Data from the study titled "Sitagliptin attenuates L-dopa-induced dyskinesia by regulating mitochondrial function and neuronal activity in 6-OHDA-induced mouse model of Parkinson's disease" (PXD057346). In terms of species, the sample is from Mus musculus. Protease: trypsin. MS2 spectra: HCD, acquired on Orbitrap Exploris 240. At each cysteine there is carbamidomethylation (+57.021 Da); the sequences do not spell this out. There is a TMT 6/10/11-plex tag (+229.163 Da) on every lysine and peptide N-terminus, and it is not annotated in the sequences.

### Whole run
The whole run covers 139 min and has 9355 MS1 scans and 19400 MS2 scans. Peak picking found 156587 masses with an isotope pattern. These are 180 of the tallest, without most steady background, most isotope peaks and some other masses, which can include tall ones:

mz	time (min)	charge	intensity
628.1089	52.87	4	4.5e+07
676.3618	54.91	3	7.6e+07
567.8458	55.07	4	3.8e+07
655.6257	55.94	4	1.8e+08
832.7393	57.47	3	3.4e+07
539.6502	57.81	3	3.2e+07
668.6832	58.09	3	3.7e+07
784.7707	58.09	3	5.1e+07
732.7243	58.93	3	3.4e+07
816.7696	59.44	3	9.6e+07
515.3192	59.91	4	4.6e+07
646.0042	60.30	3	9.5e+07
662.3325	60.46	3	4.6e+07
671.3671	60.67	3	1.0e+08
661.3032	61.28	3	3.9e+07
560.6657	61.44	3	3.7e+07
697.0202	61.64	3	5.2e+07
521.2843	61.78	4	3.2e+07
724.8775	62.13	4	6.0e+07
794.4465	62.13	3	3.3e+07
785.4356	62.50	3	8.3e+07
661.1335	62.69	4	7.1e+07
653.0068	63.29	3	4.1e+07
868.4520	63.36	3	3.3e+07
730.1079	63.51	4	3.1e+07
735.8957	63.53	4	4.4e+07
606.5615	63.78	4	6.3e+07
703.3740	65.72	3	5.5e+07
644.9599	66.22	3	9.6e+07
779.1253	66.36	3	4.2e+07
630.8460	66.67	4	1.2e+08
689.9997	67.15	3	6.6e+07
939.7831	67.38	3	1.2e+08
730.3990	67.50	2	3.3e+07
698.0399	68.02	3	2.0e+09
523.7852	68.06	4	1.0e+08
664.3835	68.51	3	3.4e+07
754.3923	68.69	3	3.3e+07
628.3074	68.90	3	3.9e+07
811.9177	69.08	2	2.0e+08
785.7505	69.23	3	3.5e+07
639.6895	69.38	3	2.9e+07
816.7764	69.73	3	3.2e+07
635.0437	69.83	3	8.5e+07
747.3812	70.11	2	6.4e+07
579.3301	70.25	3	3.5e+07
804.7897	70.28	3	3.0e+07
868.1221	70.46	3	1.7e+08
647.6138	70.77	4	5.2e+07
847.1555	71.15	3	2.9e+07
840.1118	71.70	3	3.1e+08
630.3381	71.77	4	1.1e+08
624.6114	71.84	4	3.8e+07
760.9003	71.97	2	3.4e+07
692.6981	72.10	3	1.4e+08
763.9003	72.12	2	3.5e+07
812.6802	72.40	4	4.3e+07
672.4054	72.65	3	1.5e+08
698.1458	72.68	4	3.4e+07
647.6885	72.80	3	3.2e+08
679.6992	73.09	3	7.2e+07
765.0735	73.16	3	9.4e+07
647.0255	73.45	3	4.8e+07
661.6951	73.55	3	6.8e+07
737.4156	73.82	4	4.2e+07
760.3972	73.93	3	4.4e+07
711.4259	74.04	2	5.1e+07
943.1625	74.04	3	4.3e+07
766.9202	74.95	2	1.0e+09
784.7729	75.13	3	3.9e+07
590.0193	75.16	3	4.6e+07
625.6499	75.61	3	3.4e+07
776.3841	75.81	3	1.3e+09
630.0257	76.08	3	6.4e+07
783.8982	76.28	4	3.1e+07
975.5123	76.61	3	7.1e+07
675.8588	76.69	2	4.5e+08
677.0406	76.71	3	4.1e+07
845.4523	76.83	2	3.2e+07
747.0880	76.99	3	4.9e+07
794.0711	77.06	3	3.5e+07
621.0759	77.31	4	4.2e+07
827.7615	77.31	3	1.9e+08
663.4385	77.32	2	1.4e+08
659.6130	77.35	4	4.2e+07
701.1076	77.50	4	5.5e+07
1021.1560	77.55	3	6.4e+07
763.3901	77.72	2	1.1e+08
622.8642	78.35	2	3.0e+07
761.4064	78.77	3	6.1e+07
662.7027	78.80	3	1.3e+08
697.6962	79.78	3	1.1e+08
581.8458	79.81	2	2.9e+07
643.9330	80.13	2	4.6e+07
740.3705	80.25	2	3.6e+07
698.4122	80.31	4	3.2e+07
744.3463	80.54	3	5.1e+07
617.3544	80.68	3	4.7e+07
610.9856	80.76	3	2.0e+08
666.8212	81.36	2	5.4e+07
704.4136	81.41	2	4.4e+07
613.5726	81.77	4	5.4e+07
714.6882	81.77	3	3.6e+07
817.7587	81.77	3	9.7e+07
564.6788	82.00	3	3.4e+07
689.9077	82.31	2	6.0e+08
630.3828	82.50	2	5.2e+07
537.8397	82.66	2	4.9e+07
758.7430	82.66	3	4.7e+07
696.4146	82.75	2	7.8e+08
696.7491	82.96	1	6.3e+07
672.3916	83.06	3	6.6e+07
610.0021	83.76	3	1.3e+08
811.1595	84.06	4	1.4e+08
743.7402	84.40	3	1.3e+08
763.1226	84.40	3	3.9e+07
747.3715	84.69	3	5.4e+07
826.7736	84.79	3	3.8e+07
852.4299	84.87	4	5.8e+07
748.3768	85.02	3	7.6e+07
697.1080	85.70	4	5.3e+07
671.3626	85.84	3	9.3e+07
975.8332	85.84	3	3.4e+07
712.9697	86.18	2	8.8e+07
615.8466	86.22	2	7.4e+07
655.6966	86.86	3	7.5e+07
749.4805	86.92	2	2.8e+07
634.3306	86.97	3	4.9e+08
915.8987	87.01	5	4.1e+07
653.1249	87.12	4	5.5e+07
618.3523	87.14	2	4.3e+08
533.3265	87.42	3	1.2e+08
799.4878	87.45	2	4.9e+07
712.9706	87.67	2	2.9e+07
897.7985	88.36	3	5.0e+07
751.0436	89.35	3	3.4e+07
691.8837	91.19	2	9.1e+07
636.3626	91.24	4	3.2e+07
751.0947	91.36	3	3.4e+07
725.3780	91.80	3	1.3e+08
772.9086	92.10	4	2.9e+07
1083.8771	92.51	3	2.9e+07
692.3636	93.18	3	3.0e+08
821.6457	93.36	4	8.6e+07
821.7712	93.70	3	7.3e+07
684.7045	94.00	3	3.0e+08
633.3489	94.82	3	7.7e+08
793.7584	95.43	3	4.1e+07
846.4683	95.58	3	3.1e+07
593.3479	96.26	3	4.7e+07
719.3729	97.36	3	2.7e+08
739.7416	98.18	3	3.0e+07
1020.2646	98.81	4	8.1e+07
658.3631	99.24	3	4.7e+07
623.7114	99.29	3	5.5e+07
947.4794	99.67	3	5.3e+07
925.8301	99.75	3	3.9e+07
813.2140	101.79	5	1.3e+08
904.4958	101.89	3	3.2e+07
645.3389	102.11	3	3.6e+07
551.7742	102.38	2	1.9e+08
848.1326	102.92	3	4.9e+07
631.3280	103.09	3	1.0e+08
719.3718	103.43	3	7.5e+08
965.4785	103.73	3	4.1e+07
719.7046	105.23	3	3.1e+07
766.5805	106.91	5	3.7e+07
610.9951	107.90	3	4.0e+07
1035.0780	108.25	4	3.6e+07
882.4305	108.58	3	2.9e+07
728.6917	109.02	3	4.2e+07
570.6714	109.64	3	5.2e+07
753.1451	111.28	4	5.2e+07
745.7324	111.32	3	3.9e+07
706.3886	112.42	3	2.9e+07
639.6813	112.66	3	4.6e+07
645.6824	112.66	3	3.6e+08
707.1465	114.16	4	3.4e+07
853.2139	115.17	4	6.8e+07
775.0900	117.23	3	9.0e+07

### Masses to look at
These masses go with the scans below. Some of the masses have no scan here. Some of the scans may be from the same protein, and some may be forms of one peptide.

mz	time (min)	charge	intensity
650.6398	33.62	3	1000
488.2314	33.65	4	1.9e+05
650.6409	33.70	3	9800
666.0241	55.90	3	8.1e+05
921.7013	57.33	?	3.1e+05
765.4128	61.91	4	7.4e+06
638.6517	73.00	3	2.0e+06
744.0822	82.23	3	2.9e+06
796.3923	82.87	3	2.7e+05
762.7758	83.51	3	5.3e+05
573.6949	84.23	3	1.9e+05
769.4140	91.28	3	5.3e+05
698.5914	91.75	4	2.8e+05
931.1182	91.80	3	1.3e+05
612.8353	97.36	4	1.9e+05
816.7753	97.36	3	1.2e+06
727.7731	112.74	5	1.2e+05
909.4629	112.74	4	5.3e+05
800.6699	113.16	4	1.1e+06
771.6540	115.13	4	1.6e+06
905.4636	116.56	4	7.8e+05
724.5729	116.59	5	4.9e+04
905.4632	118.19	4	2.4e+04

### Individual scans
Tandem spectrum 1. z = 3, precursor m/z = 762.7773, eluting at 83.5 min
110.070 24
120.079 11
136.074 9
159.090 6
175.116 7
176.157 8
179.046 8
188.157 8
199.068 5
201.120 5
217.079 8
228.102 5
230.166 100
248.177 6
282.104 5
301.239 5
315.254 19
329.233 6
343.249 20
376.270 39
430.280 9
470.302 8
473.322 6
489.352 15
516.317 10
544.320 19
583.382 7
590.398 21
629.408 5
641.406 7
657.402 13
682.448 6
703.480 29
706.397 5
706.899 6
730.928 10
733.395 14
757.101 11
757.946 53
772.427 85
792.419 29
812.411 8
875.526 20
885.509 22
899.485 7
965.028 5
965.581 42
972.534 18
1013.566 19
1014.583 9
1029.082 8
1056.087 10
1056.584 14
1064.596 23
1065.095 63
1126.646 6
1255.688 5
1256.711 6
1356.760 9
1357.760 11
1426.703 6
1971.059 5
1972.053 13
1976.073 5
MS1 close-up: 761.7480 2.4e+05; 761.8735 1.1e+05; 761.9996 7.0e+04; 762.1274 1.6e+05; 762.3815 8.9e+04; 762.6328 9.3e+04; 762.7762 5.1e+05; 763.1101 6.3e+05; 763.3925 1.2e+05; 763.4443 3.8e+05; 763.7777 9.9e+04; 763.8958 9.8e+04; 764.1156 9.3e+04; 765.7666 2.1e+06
Proposed sequence: LSNLDLQLERGDITLK 99%
Peaks accounted for:
  376.27 y1
  489.35 y2
  590.40 y3
  703.48 y4
  875.53 y6
  516.32 y7++
  757.95 y11++
  972.53 y15++
  343.25 b1
  430.28 b2
  544.32 b3
  657.40 b4
  772.43 b5
  885.51 b6
  1013.57 b7
  1126.65 b8
  1255.69 b9
  706.40 b10++
  792.42 b12++
  899.49 b14++
  1256.71 y9-NH3
  315.25 a1
  629.41 a4
  757.10 parent-NH3+++
  230.17 tag ion
  706.90 b10++ 13C

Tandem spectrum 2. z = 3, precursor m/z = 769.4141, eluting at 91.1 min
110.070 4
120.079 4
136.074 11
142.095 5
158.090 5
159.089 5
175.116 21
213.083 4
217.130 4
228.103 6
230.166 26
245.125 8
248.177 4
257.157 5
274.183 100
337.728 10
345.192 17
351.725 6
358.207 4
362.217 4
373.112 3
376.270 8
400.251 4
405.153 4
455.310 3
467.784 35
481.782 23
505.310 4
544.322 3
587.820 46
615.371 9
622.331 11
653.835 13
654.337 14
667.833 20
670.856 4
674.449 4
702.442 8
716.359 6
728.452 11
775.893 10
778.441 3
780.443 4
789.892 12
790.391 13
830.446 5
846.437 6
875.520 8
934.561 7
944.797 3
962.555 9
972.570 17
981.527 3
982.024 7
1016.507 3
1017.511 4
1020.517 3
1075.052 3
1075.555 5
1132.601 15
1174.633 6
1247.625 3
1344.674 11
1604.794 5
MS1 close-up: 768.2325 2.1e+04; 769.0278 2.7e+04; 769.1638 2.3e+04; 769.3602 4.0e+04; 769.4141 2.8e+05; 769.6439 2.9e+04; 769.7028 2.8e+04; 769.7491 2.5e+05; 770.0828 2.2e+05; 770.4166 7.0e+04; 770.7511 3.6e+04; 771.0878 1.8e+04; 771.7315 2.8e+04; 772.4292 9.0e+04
Proposed sequence: DKPYPDCPFLLLDVR 99%
Peaks accounted for:
  175.12 y1
  274.18 y2
  615.37 y5
  728.45 y6
  875.52 y7
  972.57 y8
  1132.60 y9
  1247.63 y10
  1344.67 y11
  1604.79 y13
  981.53 y14++
  345.19 b1
  702.44 b2
  351.73 b2++
  400.25 b3++
  962.56 b4
  481.78 b4++
  1174.63 b6
  587.82 b6++
  667.83 b7++
  716.36 b8++
  789.89 b9++
  846.44 b10++
  158.09 y1-NH3
  257.16 y2-NH3
  674.45 a2
  934.56 a4
  213.08 int. PD
  217.13 int. PF-CO
  245.13 int. PF
  358.21 int. PFL
  373.11 int. PDC
  405.15 int. CPF
  455.31 int. KP
  120.08 immonium F
  136.07 immonium Y
  230.17 tag ion
  790.39 b9++ 13C
  982.02 y14++ 13C

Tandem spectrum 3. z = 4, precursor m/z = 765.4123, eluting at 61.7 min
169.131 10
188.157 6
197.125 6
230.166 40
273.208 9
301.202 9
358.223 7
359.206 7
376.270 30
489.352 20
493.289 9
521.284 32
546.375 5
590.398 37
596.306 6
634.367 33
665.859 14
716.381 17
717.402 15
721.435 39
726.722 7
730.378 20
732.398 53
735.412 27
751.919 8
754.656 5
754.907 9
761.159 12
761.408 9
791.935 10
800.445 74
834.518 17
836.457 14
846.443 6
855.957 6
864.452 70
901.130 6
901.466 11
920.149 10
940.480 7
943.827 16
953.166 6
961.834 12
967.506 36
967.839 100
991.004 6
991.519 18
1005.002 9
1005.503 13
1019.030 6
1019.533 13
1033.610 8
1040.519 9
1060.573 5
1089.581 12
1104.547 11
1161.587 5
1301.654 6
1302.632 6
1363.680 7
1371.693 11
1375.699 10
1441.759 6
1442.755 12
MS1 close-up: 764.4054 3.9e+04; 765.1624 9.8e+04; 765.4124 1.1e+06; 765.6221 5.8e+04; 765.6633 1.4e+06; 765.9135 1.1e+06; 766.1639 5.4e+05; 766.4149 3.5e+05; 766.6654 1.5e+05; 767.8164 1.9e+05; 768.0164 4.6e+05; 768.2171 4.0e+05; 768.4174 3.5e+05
Proposed sequence: none found

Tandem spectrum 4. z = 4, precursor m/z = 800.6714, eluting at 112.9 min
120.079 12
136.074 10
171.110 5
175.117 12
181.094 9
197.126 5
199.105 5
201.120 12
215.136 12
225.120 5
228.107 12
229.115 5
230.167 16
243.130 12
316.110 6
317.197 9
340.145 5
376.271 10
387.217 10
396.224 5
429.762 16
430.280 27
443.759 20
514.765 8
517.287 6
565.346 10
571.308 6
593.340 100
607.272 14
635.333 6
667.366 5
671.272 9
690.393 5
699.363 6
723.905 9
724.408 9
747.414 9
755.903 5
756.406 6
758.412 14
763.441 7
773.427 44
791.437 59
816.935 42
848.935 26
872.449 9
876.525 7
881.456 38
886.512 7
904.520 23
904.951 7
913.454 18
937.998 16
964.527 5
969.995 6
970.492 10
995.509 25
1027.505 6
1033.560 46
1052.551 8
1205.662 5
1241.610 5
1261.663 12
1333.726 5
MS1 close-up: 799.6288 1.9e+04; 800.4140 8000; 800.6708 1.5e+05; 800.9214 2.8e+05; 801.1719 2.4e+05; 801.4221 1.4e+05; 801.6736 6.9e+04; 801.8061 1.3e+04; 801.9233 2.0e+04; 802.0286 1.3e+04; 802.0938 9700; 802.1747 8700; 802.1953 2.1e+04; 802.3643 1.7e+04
Proposed sequence: SIYPTLEIDIEGELQQLKGYM[+15.9949]ER 99%
Peaks accounted for:
  175.12 y1
  671.27 y5
  514.77 y6++
  571.31 y7++
  635.33 y8++
  699.36 y9++
  755.90 y10++
  848.94 y12++
  913.45 y13++
  970.00 y14++
  1027.51 y15++
  317.20 b1
  430.28 b2
  593.34 b3
  690.39 b4
  791.44 b5
  904.52 b6
  1033.56 b7
  1261.66 b9
  607.27 y5-CH4SO
  964.53 y6-CH4SO
  1205.66 y8-CH4SO
  1333.73 y9-CH4SO
  667.37 y9-CH4SO++
  723.91 y10-CH4SO++
  816.94 y12-CH4SO++
  881.46 y13-CH4SO++
  938.00 y14-CH4SO++
  995.51 y15-CH4SO++
  773.43 b5-H2O
  886.51 b6-H2O
  565.35 a3
  763.44 a5
  876.53 a6
  171.11 int. PT-CO
  181.09 int. PT-H2O
  197.13 int. TL-H2O
  199.11 int. PT
  201.12 int. ID-CO
  215.14 int. TL
  225.12 int. LE-H2O
  229.12 int. ID
  243.13 int. LE
  316.11 int. EGE
  136.07 immonium Y
  230.17 tag ion
  724.41 y10-CH4SO++ 13C
  756.41 y10++ 13C
  970.49 y14++ 13C

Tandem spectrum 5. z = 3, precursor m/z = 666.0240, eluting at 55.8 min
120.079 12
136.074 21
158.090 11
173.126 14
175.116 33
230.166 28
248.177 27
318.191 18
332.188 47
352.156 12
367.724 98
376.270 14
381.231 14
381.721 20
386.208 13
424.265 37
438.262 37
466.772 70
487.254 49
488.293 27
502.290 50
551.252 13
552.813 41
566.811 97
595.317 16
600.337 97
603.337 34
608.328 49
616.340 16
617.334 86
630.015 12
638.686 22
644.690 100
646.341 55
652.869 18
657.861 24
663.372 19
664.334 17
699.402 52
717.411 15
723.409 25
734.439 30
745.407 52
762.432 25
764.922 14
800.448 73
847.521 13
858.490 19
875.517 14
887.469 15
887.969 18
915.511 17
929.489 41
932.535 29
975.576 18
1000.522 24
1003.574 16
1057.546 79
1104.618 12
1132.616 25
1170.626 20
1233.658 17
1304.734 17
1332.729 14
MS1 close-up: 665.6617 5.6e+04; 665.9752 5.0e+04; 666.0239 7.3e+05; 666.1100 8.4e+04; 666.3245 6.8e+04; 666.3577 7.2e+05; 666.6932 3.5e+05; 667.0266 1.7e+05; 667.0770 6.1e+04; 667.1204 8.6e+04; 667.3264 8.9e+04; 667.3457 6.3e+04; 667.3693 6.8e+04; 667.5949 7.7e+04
Proposed sequence: RYNVLGAETVLTQM[+15.9949]R 99%
Peaks accounted for:
  175.12 y1
  551.25 y4
  664.33 y5
  663.37 b3
  332.19 b3++
  762.43 b4
  381.72 b4++
  875.52 b5
  438.26 b5++
  932.54 b6
  466.77 b6++
  1003.57 b7
  502.29 b7++
  1132.62 b8
  566.81 b8++
  1233.66 b9
  617.33 b9++
  1332.73 b10
  723.41 b11++
  158.09 y1-NH3
  386.21 y3-CH4SO
  487.25 y4-CH4SO
  600.34 y5-CH4SO
  699.40 y6-CH4SO
  800.45 y7-CH4SO
  929.49 y8-CH4SO
  1000.52 y9-CH4SO
  1057.55 y10-CH4SO
  1170.63 y11-CH4SO
  646.34 b3-NH3
  745.41 b4-NH3
  858.49 b5-NH3
  915.51 b6-NH3
  608.33 b9-H2O++
  657.86 b10-H2O++
  764.92 b12-H2O++
  734.44 a4
  847.52 a5
  975.58 a7
  1104.62 a8
  1304.73 a10
  644.69 parent-CH4SO+++
  136.07 immonium Y
  230.17 tag ion

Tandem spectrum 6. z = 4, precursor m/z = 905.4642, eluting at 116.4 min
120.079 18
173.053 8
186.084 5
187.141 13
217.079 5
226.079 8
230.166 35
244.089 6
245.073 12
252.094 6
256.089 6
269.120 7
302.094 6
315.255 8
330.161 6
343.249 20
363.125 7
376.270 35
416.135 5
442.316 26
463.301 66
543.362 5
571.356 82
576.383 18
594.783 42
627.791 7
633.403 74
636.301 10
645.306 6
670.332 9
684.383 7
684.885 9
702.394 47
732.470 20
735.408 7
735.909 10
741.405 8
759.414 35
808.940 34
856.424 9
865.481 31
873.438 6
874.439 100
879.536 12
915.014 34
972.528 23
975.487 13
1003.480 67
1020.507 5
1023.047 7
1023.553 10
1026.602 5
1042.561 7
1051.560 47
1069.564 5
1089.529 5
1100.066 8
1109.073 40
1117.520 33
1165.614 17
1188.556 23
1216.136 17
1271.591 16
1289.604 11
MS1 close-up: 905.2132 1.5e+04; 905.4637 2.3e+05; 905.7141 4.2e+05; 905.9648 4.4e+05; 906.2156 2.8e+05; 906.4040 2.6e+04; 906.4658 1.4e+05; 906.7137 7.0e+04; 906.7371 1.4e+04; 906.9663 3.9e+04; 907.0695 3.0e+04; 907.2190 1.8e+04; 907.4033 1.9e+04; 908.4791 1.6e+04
Proposed sequence: IVEMGDENATLDGTDVLFTGREFFVGLSK 99%
Peaks accounted for:
  376.27 y1
  463.30 y2
  576.38 y3
  633.40 y4
  732.47 y5
  879.54 y6
  1026.60 y7
  684.89 y10++
  735.41 y11++
  808.94 y12++
  865.48 y13++
  915.01 y14++
  972.53 y15++
  1023.05 y16++
  1051.56 y17++
  1109.07 y18++
  1165.61 y19++
  1216.14 y20++
  343.25 b1
  442.32 b2
  571.36 b3
  702.39 b4
  759.41 b5
  874.44 b6
  1003.48 b7
  1117.52 b8
  1188.56 b9
  1289.60 b10
  1042.56 y17-H2O++
  1100.07 y18-H2O++
  684.38 b4-H2O
  741.41 b5-H2O
  856.42 b6-H2O
  1271.59 b10-H2O
  315.26 a1
  543.36 a3
  975.49 a7
  1089.53 a8
  173.05 int. GD
  186.08 int. NA
  217.08 int. TD
  226.08 int. EN-H2O
  244.09 int. EN
  245.07 int. DE
  302.09 int. GDE
  330.16 int. TLD
  416.14 int. GDEN
  120.08 immonium F
  230.17 tag ion
  735.91 y11++ 13C
  1023.55 y16++ 13C

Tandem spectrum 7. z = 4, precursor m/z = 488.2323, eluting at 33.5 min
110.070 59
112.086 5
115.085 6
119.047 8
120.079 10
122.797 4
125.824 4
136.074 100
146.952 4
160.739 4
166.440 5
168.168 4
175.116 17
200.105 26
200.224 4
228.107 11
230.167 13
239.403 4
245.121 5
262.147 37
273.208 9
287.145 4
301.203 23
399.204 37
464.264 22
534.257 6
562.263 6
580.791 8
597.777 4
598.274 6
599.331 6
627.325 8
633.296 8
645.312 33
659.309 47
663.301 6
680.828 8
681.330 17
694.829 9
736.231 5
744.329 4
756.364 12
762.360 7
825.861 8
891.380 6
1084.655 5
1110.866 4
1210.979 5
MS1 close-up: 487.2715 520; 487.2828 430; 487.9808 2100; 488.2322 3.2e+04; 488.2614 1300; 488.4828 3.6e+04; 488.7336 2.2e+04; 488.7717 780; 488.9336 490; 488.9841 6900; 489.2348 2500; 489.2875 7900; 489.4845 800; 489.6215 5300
Proposed sequence: AYYEFREEAYHSR 99%
Peaks accounted for:
  175.12 y1
  262.15 y2
  399.20 y3
  200.11 y3++
  562.26 y4
  633.30 y5
  891.38 y7
  597.78 y9++
  301.20 b1
  464.26 b2
  627.33 b3
  756.36 b4
  659.31 b8++
  694.83 b9++
  245.12 y2-NH3
  744.33 y6-H2O
  273.21 a1
  599.33 a3
  110.07 immonium H
  112.09 immonium R-NH3
  120.08 immonium F
  136.07 immonium Y
  230.17 tag ion
  598.27 y9++ 13C

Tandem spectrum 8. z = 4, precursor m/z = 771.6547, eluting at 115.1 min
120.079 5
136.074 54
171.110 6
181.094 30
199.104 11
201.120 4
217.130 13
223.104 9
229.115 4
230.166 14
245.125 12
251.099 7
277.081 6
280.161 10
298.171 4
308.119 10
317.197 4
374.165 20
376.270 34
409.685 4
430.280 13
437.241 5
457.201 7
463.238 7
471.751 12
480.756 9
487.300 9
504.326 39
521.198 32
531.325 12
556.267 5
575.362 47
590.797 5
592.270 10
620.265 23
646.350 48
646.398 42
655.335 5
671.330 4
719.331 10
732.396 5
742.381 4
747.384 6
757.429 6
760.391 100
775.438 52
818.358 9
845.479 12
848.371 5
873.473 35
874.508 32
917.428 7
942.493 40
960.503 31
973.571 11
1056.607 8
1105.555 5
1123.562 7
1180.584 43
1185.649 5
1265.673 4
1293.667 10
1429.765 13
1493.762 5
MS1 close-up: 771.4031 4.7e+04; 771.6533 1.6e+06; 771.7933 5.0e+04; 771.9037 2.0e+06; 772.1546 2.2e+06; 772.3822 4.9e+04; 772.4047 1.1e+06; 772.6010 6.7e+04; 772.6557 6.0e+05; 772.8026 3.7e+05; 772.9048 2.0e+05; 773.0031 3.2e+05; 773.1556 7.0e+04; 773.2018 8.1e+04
Proposed sequence: SITDNISYGLPTVPFEM[+15.9949]VVEAAQK 99%
Peaks accounted for:
  376.27 y1
  504.33 y2
  575.36 y3
  646.40 y4
  775.44 y5
  874.51 y6
  973.57 y7
  1493.76 y11
  747.38 y11++
  317.20 b1
  430.28 b2
  531.33 b3
  646.35 b4
  760.39 b5
  873.47 b6
  960.50 b7
  1123.56 b8
  1180.58 b9
  1293.67 b10
  487.30 y2-NH3
  757.43 y5-H2O
  1056.61 y8-CH4SO
  1185.65 y9-CH4SO
  1429.77 y11-CH4SO
  742.38 b5-H2O
  942.49 b7-H2O
  1105.56 b8-H2O
  732.40 a5
  845.48 a6
  1265.67 a10
  171.11 int. GL
  181.09 int. PT-H2O
  199.10 int. PT
  201.12 int. IS
  217.13 int. PF-CO
  223.10 int. SY-CO
  229.12 int. VE
  245.13 int. PF
  251.10 int. SY
  277.08 int. EM[+15.9949]
  280.16 int. PTV-H2O
  298.17 int. PTV
  308.12 int. SYG
  374.17 int. PFE
  521.20 int. PFEM[+15.9949]
  620.27 int. PFEM[+15.9949]V
  671.33 int. PTVPFE
  719.33 int. PFEM[+15.9949]VV
  120.08 immonium F
  136.07 immonium Y
  230.17 tag ion

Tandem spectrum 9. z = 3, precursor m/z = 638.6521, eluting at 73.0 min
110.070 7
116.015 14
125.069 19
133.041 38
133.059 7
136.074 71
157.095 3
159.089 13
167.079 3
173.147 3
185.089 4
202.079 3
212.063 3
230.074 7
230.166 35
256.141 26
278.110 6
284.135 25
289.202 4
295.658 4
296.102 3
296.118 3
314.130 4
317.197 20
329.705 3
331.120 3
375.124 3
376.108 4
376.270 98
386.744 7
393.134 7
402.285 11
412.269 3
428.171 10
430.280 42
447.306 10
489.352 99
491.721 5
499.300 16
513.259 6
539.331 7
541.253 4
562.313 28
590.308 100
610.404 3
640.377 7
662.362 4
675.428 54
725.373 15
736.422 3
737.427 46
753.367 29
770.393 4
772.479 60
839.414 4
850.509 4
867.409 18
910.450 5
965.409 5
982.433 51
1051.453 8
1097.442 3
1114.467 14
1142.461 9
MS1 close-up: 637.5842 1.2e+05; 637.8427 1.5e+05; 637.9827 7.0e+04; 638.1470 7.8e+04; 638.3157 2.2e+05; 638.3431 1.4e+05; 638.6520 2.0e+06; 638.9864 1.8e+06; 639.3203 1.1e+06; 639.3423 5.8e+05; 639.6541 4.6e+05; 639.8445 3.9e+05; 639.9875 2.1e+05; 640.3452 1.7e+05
Proposed sequence: SLCYNDCPWIK 99%
Peaks accounted for:
  376.27 y1
  489.35 y2
  675.43 y3
  772.48 y4
  386.74 y4++
  317.20 b1
  430.28 b2
  590.31 b3
  753.37 b4
  867.41 b5
  982.43 b6
  1142.46 b7
  329.71 y3-NH3++
  412.27 b2-H2O
  965.41 b6-NH3
  289.20 a1
  402.29 a2
  562.31 a3
  725.37 a4
  839.41 a5
  1114.47 a7
  202.08 int. ND-CO
  230.07 int. ND
  256.14 int. PW-CO
  278.11 int. YN
  284.14 int. PW
  393.13 int. YND
  133.04 immonium C(cam)
  136.07 immonium Y
  159.09 immonium W
  230.17 tag ion

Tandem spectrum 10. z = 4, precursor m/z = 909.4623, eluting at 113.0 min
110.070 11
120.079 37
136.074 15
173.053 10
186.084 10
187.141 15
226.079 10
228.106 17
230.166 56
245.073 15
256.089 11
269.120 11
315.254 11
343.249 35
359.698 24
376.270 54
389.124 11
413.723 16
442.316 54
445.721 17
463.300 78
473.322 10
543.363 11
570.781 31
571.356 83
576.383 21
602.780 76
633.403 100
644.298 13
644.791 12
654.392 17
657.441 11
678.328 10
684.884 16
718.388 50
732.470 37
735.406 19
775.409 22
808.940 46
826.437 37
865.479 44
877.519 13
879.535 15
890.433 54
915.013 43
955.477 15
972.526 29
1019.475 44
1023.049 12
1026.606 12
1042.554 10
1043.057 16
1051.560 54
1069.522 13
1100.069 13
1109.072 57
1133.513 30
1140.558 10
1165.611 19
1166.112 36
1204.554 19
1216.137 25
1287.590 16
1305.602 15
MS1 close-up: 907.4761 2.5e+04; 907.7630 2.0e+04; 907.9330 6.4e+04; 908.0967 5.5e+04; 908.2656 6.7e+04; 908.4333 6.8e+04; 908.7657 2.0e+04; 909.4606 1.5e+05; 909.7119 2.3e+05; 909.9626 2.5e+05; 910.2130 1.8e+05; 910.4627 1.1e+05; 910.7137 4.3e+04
Compared with scan 6, the neutral mass is about 15.99 Da heavier. Recurring here: scan 6's y13++, y14++, y15++, y16++, y17++, y18++, y19++ and y20++. Shifted by that mass: scan 6's b4 to 718.39, b5 to 775.41, b6 to 890.43, b7 to 1019.48, b8 to 1133.51.
Proposed sequence: IVEM[+15.9949]GDENATLDGTDVLFTGREFFVGLSK 99%
Peaks accounted for:
  376.27 y1
  463.30 y2
  576.38 y3
  633.40 y4
  732.47 y5
  879.54 y6
  1026.61 y7
  684.88 y10++
  735.41 y11++
  808.94 y12++
  865.48 y13++
  915.01 y14++
  972.53 y15++
  1023.05 y16++
  1051.56 y17++
  1109.07 y18++
  1165.61 y19++
  1216.14 y20++
  343.25 b1
  442.32 b2
  571.36 b3
  718.39 b4
  775.41 b5
  890.43 b6
  1019.48 b7
  1133.51 b8
  1204.55 b9
  1305.60 b10
  1042.55 y17-H2O++
  1043.06 y17-NH3++
  1100.07 y18-H2O++
  654.39 b4-CH4SO
  826.44 b6-CH4SO
  955.48 b7-CH4SO
  1069.52 b8-CH4SO
  1140.56 b9-CH4SO
  1287.59 b10-H2O
  315.25 a1
  543.36 a3
  173.05 int. GD
  186.08 int. NA
  245.07 int. DE
  389.12 int. DGTD
  120.08 immonium F
  230.17 tag ion
  1166.11 y19++ 13C

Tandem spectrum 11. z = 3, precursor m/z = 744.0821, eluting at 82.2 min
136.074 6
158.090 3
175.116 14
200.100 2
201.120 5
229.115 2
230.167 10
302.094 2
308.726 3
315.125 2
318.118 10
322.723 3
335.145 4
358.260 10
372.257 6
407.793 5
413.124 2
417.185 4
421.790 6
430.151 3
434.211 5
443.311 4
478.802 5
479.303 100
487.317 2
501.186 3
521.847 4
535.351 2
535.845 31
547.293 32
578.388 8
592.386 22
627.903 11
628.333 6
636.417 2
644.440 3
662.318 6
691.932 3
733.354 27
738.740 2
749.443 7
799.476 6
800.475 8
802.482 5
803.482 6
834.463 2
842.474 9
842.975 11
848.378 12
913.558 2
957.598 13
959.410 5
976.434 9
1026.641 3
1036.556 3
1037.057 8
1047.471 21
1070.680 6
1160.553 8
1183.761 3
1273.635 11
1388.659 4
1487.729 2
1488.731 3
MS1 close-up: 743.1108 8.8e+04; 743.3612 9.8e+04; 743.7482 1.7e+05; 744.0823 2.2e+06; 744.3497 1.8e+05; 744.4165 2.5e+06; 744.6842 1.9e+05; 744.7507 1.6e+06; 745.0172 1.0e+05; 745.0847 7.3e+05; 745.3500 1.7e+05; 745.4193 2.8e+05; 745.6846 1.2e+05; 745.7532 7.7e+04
Proposed sequence: GKVVDLLAQDADIVCR 99%
Peaks accounted for:
  175.12 y1
  335.15 y2
  434.21 y3
  547.29 y4
  662.32 y5
  733.35 y6
  848.38 y7
  976.43 y8
  1047.47 y9
  1160.55 y10
  1273.64 y11
  1388.66 y12
  1487.73 y13
  644.44 b2
  322.72 b2++
  372.26 b3++
  421.79 b4++
  957.60 b5
  479.30 b5++
  1070.68 b6
  535.85 b6++
  1183.76 b7
  592.39 b7++
  627.90 b8++
  691.93 b9++
  749.44 b10++
  842.47 b12++
  158.09 y1-NH3
  318.12 y2-NH3
  417.19 y3-NH3
  959.41 y8-NH3
  200.10 int. AQ
  201.12 int. DL-CO
  229.12 int. DL
  302.09 int. DAD
  315.13 int. AQD
  430.15 int. QDAD
  230.17 tag ion
  842.98 b12++ 13C
  1488.73 y13 13C

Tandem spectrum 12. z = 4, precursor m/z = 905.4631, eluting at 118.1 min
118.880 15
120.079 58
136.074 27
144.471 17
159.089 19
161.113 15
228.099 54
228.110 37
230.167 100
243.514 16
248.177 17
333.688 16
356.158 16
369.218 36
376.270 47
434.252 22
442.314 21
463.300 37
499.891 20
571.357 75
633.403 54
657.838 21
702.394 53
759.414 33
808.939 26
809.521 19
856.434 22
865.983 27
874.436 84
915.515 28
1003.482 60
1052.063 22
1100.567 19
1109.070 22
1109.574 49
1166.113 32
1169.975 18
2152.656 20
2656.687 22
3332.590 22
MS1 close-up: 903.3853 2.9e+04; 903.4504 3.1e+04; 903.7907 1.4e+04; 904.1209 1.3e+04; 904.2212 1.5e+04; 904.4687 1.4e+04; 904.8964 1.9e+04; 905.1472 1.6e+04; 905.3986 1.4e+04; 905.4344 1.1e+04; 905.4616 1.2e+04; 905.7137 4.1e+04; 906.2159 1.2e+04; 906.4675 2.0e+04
The same precursor as scan 6, but 2 min later. Recurring here: scan 6's b5, b6, b7, y1, y2, y4, y12++ and y18++.
Proposed sequence: IVEMGDENATLDGTDVLFTGREFFVGLSK 90%
Peaks accounted for:
  376.27 y1
  463.30 y2
  633.40 y4
  808.94 y12++
  1109.07 y18++
  442.31 b2
  571.36 b3
  702.39 b4
  759.41 b5
  874.44 b6
  1003.48 b7
  1100.57 y18-NH3++
  856.43 b6-H2O
  120.08 immonium F
  230.17 tag ion
  1109.57 y18++ 13C

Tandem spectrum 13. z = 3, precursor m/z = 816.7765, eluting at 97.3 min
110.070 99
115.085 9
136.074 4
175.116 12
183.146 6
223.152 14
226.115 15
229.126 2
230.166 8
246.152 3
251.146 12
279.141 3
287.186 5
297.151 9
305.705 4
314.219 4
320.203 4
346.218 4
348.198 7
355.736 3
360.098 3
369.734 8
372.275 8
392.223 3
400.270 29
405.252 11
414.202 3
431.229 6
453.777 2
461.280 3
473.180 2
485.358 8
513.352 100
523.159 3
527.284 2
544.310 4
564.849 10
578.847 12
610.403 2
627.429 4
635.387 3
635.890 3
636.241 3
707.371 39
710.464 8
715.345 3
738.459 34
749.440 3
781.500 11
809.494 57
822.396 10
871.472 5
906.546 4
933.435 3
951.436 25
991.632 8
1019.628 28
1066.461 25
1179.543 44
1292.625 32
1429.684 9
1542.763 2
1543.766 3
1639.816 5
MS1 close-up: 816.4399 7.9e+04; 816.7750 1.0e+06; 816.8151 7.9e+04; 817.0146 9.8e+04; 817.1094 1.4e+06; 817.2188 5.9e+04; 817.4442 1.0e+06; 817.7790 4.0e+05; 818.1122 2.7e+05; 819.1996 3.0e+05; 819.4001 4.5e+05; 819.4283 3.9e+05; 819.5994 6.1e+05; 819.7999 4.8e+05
Proposed sequence: GIIPQAPLHLLDEDYLGQAR 99%
Peaks accounted for:
  175.12 y1
  246.15 y2
  431.23 y4
  544.31 y5
  707.37 y6
  822.40 y7
  951.44 y8
  1066.46 y9
  1179.54 y10
  1292.63 y11
  1429.68 y12
  715.35 y12++
  1542.76 y13
  1639.82 y14
  287.19 b1
  400.27 b2
  513.35 b3
  610.40 b4
  738.46 b5
  809.49 b6
  906.55 b7
  1019.63 b8
  578.85 b9++
  635.39 b10++
  749.44 b12++
  871.47 b14++
  229.13 y2-NH3
  414.20 y4-NH3
  527.28 y5-NH3
  933.44 y8-H2O
  372.28 a2
  485.36 a3
  710.46 a5
  781.50 a6
  991.63 a8
  223.15 int. LH-CO
  226.12 int. PQ
  251.15 int. LH
  297.15 int. PQA
  348.20 int. PLH
  360.10 int. DED
  461.28 int. PLHL
  473.18 int. LDED
  523.16 int. DEDY
  110.07 immonium H
  136.07 immonium Y
  230.17 tag ion
  635.89 b10++ 13C
  1543.77 y13 13C

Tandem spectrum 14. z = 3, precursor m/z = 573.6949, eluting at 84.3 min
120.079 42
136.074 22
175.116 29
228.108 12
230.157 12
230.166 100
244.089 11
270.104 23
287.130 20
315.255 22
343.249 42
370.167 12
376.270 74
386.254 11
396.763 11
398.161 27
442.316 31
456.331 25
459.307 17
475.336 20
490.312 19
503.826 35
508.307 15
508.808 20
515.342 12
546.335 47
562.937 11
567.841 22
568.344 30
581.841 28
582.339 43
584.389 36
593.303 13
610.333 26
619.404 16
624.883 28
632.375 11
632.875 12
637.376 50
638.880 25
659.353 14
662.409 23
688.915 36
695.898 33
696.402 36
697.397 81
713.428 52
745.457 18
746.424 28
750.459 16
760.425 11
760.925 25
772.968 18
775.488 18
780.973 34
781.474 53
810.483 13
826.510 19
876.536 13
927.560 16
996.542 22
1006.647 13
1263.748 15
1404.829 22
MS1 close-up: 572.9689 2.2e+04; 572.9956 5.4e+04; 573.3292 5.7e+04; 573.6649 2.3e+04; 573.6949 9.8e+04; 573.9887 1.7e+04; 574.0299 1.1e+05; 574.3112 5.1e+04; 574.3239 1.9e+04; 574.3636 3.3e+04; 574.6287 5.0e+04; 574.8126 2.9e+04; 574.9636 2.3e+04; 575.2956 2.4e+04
Proposed sequence: IIQELTIFKR 99%
Peaks accounted for:
  175.12 y1
  396.76 y4++
  1006.65 y6
  503.83 y6++
  568.34 y7++
  1263.75 y8
  632.38 y8++
  688.92 y9++
  343.25 b1
  456.33 b2
  584.39 b3
  713.43 b4
  826.51 b5
  927.56 b6
  515.34 y2-NH3
  662.41 y3-NH3
  775.49 y4-NH3
  876.54 y5-NH3
  696.40 b4-NH3
  315.26 a1
  120.08 immonium F
  230.17 tag ion
  632.88 y8++ 13C

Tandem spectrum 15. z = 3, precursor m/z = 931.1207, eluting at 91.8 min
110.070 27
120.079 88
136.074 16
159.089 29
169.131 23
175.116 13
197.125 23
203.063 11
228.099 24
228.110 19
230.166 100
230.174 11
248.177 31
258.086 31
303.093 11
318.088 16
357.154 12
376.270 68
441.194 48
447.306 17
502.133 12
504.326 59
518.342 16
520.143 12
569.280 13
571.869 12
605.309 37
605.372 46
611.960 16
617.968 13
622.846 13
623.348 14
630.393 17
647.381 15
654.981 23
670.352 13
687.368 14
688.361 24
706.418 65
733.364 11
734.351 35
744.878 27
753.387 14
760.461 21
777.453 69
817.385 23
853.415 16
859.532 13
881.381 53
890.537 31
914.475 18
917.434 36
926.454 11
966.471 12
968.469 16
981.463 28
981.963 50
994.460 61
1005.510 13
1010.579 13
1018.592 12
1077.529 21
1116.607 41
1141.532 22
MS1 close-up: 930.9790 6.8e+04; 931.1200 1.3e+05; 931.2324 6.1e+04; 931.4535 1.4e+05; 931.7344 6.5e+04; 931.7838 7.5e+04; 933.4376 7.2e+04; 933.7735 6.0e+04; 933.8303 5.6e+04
Proposed sequence: EM[+15.9949]VEM[+15.9949]LFSDDSDLQLATTQK 99%
Peaks accounted for:
  376.27 y1
  504.33 y2
  605.37 y3
  706.42 y4
  777.45 y5
  890.54 y6
  1018.59 y7
  605.31 b3
  734.35 b4
  881.38 b5
  994.46 b6
  1141.53 b7
  670.35 b4-CH4SO
  817.39 b5-CH4SO
  1077.53 b7-CH4SO
  966.47 a6
  318.09 int. SDD
  120.08 immonium F
  230.17 tag ion

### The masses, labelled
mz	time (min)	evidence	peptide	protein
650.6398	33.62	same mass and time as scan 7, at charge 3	AYYEFREEAYHSR	Hnrnpul2
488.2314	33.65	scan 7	AYYEFREEAYHSR	Hnrnpul2
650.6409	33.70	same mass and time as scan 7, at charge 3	AYYEFREEAYHSR	Hnrnpul2
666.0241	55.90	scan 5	RYNVLGAETVLTQM[+15.9949]R	Hnrnpul2
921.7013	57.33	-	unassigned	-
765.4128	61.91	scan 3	unassigned	-
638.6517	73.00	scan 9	SLCYNDCPWIK	Sacs
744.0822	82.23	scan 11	GKVVDLLAQDADIVCR	Adss2
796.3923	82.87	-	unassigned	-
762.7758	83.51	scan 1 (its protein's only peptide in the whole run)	LSNLDLQLERGDITLK	Gnptab (rests on one peptide)
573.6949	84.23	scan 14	IIQELTIFKR	Sacs
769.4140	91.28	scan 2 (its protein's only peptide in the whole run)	DKPYPDCPFLLLDVR	Cep41 (rests on one peptide)
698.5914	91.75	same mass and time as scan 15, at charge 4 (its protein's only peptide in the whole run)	EM[+15.9949]VEM[+15.9949]LFSDDSDLQLATTQK	Kpna6 (rests on one peptide)
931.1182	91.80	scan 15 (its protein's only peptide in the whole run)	EM[+15.9949]VEM[+15.9949]LFSDDSDLQLATTQK	Kpna6 (rests on one peptide)
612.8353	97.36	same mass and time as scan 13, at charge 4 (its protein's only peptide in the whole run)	GIIPQAPLHLLDEDYLGQAR	Pde7b (rests on one peptide)
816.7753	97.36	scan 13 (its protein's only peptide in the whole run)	GIIPQAPLHLLDEDYLGQAR	Pde7b (rests on one peptide)
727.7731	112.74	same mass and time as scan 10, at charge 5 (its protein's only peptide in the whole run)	IVEM[+15.9949]GDENATLDGTDVLFTGREFFVGLSK	Ddah2 (rests on one peptide)
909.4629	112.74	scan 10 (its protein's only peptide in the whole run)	IVEM[+15.9949]GDENATLDGTDVLFTGREFFVGLSK	Ddah2 (rests on one peptide)
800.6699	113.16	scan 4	SIYPTLEIDIEGELQQLKGYM[+15.9949]ER	Adss2
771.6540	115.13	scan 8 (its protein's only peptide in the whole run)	SITDNISYGLPTVPFEM[+15.9949]VVEAAQK	Abcb9 (rests on one peptide)
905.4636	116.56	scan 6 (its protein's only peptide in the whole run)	IVEMGDENATLDGTDVLFTGREFFVGLSK	Ddah2 (rests on one peptide)
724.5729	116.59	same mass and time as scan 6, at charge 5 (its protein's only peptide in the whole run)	IVEMGDENATLDGTDVLFTGREFFVGLSK	Ddah2 (rests on one peptide)
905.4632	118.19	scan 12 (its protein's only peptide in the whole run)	IVEMGDENATLDGTDVLFTGREFFVGLSK	Ddah2 (rests on one peptide)

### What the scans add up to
- Scans 4 and 11: 2 peptides of Adenylosuccinate synthetase isozyme 2 (Adss2, P46664). These scans cover residues 44-59 and 204-226 of its 456 residues.
- Scans 5 and 7: 2 peptides of Heterogeneous nuclear ribonucleoprotein U-like protein 2 (Hnrnpul2, Q00PI9). These scans cover residues 211-223 and 478-492 of its 745 residues.
- Scans 9 and 14: 2 peptides of Sacsin (Sacs, Q9JLC8). These scans cover residues 922-931 and 2467-2477 of its 4582 residues.